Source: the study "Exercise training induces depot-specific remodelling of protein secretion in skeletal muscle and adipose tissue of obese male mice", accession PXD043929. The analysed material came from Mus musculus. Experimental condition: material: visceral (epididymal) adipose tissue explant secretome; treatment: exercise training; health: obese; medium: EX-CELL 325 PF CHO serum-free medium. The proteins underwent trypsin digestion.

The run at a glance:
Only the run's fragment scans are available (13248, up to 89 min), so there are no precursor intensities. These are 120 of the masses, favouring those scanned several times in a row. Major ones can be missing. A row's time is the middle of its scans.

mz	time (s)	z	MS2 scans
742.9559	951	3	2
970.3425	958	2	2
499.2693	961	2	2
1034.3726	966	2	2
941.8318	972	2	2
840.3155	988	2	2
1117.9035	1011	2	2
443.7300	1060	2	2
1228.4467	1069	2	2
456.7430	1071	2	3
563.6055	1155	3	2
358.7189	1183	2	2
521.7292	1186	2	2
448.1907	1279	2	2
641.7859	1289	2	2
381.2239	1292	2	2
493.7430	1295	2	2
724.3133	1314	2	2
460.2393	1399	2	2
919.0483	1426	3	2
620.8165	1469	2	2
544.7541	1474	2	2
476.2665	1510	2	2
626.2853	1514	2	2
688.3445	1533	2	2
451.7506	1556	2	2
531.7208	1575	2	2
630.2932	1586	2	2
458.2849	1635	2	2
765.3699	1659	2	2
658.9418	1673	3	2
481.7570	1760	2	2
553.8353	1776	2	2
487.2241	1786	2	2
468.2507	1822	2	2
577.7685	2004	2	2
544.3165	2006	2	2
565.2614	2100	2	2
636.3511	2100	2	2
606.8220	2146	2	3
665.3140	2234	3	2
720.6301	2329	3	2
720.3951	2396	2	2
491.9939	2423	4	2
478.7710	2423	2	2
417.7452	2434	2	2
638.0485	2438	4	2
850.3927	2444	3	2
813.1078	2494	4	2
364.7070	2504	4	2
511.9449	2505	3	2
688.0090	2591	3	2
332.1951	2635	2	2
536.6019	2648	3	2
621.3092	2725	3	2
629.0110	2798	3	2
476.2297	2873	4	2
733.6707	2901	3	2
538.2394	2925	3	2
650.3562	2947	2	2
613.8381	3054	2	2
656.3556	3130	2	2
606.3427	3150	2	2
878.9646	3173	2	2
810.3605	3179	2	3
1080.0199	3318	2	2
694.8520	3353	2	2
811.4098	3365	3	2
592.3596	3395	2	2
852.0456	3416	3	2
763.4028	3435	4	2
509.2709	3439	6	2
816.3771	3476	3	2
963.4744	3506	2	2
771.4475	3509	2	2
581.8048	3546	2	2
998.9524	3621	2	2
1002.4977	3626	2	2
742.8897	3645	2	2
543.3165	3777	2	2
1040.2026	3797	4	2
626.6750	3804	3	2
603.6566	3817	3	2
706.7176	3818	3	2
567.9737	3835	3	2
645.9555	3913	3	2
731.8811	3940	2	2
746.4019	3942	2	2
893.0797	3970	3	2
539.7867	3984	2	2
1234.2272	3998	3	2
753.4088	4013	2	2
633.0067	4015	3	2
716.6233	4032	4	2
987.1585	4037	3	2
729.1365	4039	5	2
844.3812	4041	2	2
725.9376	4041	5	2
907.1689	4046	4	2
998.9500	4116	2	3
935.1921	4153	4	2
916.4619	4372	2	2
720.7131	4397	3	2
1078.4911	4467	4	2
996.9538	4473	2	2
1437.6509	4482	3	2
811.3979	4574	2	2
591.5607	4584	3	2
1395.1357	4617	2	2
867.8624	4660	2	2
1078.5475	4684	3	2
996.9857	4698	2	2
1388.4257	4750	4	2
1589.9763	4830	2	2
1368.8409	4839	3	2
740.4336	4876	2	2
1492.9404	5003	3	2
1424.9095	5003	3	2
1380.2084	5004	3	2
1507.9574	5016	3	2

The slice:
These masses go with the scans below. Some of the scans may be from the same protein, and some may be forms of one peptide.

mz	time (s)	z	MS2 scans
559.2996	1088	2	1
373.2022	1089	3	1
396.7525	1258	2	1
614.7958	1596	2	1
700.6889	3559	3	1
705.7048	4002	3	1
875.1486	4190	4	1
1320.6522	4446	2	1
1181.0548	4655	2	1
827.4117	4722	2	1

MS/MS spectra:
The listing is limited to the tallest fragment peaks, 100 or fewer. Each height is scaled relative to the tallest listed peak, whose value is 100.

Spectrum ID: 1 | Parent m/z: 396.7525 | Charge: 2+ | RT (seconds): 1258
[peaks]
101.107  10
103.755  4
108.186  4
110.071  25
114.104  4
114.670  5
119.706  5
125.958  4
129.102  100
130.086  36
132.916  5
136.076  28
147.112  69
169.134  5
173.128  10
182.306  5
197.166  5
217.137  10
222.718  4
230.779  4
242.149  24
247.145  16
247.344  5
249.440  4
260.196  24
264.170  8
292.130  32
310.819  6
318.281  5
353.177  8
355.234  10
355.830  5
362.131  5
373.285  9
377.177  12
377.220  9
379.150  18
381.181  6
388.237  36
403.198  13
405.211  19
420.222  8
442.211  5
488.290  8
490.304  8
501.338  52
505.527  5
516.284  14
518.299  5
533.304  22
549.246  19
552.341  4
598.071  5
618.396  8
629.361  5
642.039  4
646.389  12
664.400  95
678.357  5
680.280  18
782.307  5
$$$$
First choice: KYGALLK
Chance of being right: 0.99
Runners-up: none in contention
Source protein: Dimethylglycine dehydrogenase, mitochondrial (Dmgdh, Q9DBT9)
Fragment annotation:
129.102  y1-H2O
664.400  y6
147.112  y1
501.338  y5
388.237  p-NH3 2+
130.086  y1-NH3
292.130  int. YGA
136.076  imm Y
260.196  y2
242.149  int. GAL
533.304  b5
405.211  int. YGAL
516.284  b5-NH3
403.198  b4-NH3
646.389  b6
101.107  a1
355.234  int. GALL
420.222  b4
264.170  a2
618.396  a6
629.361  b6-NH3

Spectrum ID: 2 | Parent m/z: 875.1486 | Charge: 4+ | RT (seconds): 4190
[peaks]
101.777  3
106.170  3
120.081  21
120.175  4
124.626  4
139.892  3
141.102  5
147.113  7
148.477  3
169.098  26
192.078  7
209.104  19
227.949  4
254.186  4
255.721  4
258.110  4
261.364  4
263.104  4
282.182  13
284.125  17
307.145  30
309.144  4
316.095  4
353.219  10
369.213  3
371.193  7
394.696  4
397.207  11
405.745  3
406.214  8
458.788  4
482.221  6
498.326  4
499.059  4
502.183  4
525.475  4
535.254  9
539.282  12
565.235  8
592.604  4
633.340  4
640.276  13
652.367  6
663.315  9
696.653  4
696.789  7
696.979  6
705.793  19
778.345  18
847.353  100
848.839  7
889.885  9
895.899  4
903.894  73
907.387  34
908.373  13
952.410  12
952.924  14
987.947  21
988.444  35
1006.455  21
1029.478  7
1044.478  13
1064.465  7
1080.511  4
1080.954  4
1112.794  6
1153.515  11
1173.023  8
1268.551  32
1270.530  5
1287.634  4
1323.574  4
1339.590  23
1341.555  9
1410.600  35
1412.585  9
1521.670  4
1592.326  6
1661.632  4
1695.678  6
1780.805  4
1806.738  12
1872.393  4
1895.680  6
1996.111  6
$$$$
First choice: AHC(+57.02)LSEVEHDTMPADLPAIAADFVEDQEVC(+57.02)K
Chance of being right: 0.99
Runners-up: none in contention
Source protein: Albumin (Alb, P07724)
Fragment annotation:
847.353  b15 2+
903.894  b16 2+
1410.600  b12
988.444  b27 3+
907.387  y7
1268.551  y10
307.145  y2
169.098  int. PA
1339.590  y11
1006.455  y8
987.947  b18 2+
120.081  imm F
705.793  b12 2+
209.104  b2
778.345  y6
284.125  int. PAD
640.276  b11 2+
282.182  int. LPA
1044.478  b19 2+
539.282  int. PAIAAD
952.410  b17 2+
1153.515  y9
397.207  int. PADL
353.219  int. PAIA
535.254  y4
663.315  y5
565.235  b15 3+
1173.023  b22 2+
406.214  y3
696.789  b12-H2O 2+
1064.465  b29 3+
147.113  y1
371.193  int. IAAD
482.221  b4
141.102  int. PA-CO
258.110  int. QE
696.653  b19 3+
502.183  int. EDQE
263.104  int. DF

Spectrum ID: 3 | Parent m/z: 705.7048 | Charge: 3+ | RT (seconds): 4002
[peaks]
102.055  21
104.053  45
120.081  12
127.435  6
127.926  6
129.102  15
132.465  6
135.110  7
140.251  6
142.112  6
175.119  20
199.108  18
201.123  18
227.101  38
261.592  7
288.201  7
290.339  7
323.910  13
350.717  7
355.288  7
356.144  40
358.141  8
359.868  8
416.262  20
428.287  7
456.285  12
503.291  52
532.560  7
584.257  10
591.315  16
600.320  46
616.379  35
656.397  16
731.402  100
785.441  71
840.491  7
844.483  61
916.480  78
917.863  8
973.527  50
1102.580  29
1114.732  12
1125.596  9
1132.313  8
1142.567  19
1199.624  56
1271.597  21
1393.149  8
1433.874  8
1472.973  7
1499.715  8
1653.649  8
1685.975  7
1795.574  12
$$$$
First choice: KLDVSIEMPEELDISQLR
Chance of being right: 0.99
Runners-up: none in contention
Source protein: Ubiquitin carboxyl-terminal hydrolase 5 (Usp5, P56399)
Fragment annotation:
731.402  y6
916.480  b8
785.441  b7
844.483  y7
1199.624  y10
503.291  y4
973.527  y8
600.320  y10 2+
104.053  imm M
356.144  int. PEE
227.101  int. PE
616.379  y5
1102.580  y9
102.055  imm E
1271.597  b11
175.119  y1
416.262  y3
1142.567  b10
201.123  int. SI
199.108  int. PE-CO
591.315  y10-H2O 2+
656.397  b6
456.285  b4
584.257  int. PEELD
1499.715  b13
358.141  int. EMP
288.201  y2
428.287  a4

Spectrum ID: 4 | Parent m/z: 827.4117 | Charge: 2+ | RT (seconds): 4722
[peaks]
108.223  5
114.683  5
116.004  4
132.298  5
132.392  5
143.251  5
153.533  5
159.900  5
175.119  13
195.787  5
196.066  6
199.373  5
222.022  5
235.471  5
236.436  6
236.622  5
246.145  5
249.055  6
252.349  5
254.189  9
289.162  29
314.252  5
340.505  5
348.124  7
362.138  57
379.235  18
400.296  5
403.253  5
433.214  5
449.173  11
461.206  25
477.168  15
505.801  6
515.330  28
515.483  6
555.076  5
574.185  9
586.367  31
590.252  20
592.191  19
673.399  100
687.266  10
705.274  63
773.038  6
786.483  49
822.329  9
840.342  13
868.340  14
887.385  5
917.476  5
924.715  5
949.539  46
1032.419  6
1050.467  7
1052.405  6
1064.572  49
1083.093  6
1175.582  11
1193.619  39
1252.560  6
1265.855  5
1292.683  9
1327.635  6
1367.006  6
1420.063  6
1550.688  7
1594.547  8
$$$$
First choice: LPC(+47.98)VEDYLSAILNR
Chance of being right: 0.85
Runners-up: none in contention
Source protein: Albumin (Alb, P07724)
Fragment annotation:
673.399  y6
705.274  b6
362.138  b3
786.483  y7
1064.572  y9
949.539  y8
1193.619  y10
586.367  y5
289.162  y2
515.330  y4
461.206  b4
590.252  b5
592.191  int. PC(+47.98)VED
477.168  int. PC(+47.98)VE
868.340  b7
840.342  a7
175.119  y1
687.266  b6-H2O
1292.683  y11
348.124  int. PC(+47.98)V
249.055  int. PC(+47.98)
433.214  a4

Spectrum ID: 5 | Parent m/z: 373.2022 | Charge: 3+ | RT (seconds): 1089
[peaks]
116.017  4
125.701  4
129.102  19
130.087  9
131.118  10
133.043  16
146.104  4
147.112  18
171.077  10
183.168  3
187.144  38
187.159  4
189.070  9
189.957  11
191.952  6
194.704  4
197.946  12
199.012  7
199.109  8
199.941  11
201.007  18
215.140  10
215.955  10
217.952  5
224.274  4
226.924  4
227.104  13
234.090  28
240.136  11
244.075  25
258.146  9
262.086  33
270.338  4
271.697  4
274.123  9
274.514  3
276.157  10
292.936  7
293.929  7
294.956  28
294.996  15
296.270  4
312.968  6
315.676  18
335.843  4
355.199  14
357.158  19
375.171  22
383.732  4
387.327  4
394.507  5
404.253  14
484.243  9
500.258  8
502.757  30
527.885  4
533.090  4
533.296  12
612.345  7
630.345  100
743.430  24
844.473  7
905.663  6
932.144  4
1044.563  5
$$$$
First choice: IC(+57.02)TLPEKEK
Chance of being right: 0.99
Runners-up: none in contention
Source protein: Albumin (Alb, P07724)
Fragment annotation:
630.345  y5
502.757  y8 2+
743.430  y6
375.171  b3
129.102  y1-H2O
357.158  b3-H2O
147.112  y1
315.676  y5 2+
133.043  imm C(cam)
404.253  y3
355.199  int. PEK
533.296  y4
276.157  y2
258.146  y2-H2O
130.087  y1-NH3
484.243  int. PEKE
274.123  b2
844.473  y7
612.345  y5-H2O

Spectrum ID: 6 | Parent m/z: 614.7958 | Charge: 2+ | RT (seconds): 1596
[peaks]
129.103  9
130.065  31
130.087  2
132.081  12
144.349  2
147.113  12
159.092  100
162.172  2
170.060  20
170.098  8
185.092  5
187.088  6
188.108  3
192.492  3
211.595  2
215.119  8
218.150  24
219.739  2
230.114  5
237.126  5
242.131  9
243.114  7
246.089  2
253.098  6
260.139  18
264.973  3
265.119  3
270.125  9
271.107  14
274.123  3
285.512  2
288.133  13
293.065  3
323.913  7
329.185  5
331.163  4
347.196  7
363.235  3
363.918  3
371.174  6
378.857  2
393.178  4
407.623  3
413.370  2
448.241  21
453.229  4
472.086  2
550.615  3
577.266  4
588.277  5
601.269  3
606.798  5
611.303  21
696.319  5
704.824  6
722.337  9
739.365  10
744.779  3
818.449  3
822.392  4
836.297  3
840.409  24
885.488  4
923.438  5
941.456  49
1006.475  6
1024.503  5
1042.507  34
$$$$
First choice: WTTTQYTEAK
Chance of being right: 0.99
Runners-up: none in contention
Source protein: Dimethylglycine dehydrogenase, mitochondrial (Dmgdh, Q9DBT9)
Fragment annotation:
159.092  imm W
941.456  y8
1042.507  y9
840.409  y7
218.150  y2
611.303  y5
448.241  y4
260.139  a2
288.133  b2
147.113  y1
739.365  y6
722.337  y6-NH3
270.125  b2-H2O
129.103  y1-H2O
347.196  y3
371.174  b3-H2O
237.126  int. YT-CO
1024.503  y9-H2O
230.114  int. TQ
329.185  y3-H2O
923.438  y8-H2O
822.392  y7-H2O
393.178  int. TQY
331.163  int. TTQ
265.119  int. YT
601.269  b5-NH3
130.087  y1-NH3

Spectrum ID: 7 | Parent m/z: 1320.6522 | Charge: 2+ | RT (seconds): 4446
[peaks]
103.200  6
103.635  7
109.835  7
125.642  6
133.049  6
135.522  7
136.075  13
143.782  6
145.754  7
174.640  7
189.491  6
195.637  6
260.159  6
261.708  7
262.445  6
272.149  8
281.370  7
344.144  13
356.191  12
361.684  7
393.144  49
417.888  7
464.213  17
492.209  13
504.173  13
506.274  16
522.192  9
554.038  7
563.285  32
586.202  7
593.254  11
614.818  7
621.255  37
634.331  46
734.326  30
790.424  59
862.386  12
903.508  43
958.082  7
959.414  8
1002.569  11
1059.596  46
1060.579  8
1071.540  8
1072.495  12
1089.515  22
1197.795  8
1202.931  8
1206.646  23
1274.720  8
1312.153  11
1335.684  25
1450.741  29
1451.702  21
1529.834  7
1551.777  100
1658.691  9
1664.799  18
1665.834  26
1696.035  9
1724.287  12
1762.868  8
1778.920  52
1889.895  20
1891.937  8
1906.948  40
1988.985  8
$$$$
First choice: GGYDVEIQNITDEFGVLGVAGPYAR
Chance of being right: 0.99
Runners-up: none in contention
Source protein: Dimethylglycine dehydrogenase, mitochondrial (Dmgdh, Q9DBT9)
Fragment annotation:
1551.777  y15
790.424  y8
1778.920  y17
393.144  b4
1059.596  y11
634.331  y6
903.508  y9
1906.948  y18
621.255  b6
563.285  y5
734.326  b7
1450.741  y14
1335.684  y13
1206.646  y12
1089.515  b10
1889.895  b18-H2O
464.213  a5
506.274  y4
136.075  imm Y
344.144  int. DVE
492.209  b5
356.191  int. IQN
862.386  b8
1072.495  b10-NH3
1312.153  p-NH3 2+
593.254  a6
1002.569  y10
1988.985  b19-H2O
959.414  b9-NH3

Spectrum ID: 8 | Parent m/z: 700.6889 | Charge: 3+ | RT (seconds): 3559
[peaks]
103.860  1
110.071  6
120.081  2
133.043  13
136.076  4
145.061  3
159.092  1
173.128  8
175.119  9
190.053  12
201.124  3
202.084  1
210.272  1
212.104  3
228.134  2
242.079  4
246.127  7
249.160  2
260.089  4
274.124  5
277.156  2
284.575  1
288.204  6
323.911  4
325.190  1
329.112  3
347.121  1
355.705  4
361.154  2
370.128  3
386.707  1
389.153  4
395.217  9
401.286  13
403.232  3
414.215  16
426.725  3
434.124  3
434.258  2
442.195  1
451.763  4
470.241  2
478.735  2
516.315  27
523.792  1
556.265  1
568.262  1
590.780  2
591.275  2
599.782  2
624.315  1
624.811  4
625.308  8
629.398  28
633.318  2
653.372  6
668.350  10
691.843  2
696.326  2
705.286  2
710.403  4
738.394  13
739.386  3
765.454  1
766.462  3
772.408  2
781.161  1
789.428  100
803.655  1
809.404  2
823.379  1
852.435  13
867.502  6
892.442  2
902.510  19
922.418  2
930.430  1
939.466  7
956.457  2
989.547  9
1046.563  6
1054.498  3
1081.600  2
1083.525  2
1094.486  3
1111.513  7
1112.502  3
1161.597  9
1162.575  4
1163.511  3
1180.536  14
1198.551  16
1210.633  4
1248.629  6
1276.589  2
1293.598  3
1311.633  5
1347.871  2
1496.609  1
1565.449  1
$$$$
First choice: RDFTVVAIDVDMAFFEPK
Chance of being right: 0.80
Runners-up: none in contention
Source protein: Divergent protein kinase domain 1C (Dipk1c, Q8BQT2), if the peptide is right
Fragment annotation:
789.428  b7
902.510  b8
1198.551  y10
1180.536  y10-H2O
738.394  y6
395.217  b7 2+
1311.633  y11
451.763  b8 2+
1293.598  y11-H2O
591.275  y10-NH3 2+
120.081  imm F
691.843  y12 2+
590.780  y10-H2O 2+
599.782  y10 2+
1083.525  y9
772.408  b7-NH3
386.707  b7-NH3 2+

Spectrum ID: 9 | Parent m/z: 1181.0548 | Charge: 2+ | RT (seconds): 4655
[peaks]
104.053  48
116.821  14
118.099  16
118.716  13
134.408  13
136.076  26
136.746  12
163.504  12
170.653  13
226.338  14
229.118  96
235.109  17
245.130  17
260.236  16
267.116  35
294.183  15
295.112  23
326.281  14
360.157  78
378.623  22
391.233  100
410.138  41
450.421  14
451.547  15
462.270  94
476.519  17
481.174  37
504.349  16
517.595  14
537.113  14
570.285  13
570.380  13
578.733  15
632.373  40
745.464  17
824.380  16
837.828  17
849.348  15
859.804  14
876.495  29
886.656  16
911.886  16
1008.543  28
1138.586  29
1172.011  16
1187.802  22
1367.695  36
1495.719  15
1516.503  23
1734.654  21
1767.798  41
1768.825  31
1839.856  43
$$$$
First choice: IDMYADGTQDLMMMIAVAPFK
Chance of being right: 0.90
Runners-up: none in contention
Source protein: Glutathione S-transferase A4 (Gsta4, P24472)
Fragment annotation:
391.233  y3
229.118  b2
462.270  y4
360.157  b3
104.053  imm M
410.138  int. DMY
632.373  y6
481.174  int. DMYA
267.116  int. MY-CO
876.495  y8
1138.586  y10
136.076  imm Y
295.112  int. MY
245.130  int. LM
235.109  int. YA
745.464  y7
849.348  b8-H2O
294.183  y2

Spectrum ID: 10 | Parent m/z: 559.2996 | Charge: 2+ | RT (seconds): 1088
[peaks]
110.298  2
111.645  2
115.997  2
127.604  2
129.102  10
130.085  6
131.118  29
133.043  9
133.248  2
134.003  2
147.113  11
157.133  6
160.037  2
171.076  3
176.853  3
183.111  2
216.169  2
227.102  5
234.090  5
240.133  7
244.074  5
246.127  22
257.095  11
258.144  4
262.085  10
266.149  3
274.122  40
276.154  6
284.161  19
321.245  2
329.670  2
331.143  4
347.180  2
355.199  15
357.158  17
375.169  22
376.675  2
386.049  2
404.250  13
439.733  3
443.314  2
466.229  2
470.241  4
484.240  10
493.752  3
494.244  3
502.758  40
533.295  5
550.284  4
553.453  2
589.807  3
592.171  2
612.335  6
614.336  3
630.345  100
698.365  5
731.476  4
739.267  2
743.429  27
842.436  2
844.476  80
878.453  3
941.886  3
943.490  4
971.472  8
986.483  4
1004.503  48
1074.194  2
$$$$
Same neutral mass as scan 5, at another charge and at about the same time. The peaks in common include scan 5's y1, y2, y3, y4, y5, y6, y7 and y8 2+.
First choice: IC(+57.02)TLPEKEK
Chance of being right: 0.99
Runners-up: none in contention
Source protein: Albumin (Alb, P07724)
Fragment annotation:
630.345  y5
844.476  y7
1004.503  y8
274.122  b2
502.758  y8 2+
743.429  y6
375.169  b3
246.127  a2
357.158  b3-H2O
355.199  int. PEK
404.250  y3
147.113  y1
129.102  y1-H2O
262.085  int. C(+57.02)T
484.240  int. PEKE
133.043  imm C(cam)
971.472  b8
612.335  y5-H2O
276.154  y2
130.085  y1-NH3
533.295  y4
234.090  int. C(+57.02)T-CO
227.102  int. PE
244.074  int. C(+57.02)T-H2O
470.241  b4-H2O
258.144  y2-H2O
986.483  y8-H2O
943.490  a8
493.752  y8-H2O 2+
494.244  y8-NH3 2+
842.436  b7
347.180  a3

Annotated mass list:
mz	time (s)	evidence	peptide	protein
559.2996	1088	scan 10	IC(+57.02)TLPEKEK	Alb
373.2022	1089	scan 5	IC(+57.02)TLPEKEK	Alb
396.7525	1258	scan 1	KYGALLK	Dmgdh
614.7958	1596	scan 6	WTTTQYTEAK	Dmgdh
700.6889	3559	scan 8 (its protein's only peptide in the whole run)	RDFTVVAIDVDMAFFEPK (uncertain)	Dipk1c, if the peptide is right (rests on one peptide)
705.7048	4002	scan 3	KLDVSIEMPEELDISQLR	Usp5
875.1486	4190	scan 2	AHC(+57.02)LSEVEHDTMPADLPAIAADFVEDQEVC(+57.02)K	Alb
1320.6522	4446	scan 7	GGYDVEIQNITDEFGVLGVAGPYAR	Dmgdh
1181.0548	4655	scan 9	IDMYADGTQDLMMMIAVAPFK	Gsta4
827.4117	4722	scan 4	LPC(+47.98)VEDYLSAILNR	Alb

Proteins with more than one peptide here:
- Scans 1, 6 and 7: 3 peptides of Dimethylglycine dehydrogenase, mitochondrial (Dmgdh, Q9DBT9). These scans cover residues 201-207, 428-437 and 607-631 of its 869 residues.
- Scans 2, 4, 5 and 10: 3 peptides of Albumin (Alb, P07724). These scans cover residues 311-341, 470-483 and 537-545 of its 608 residues.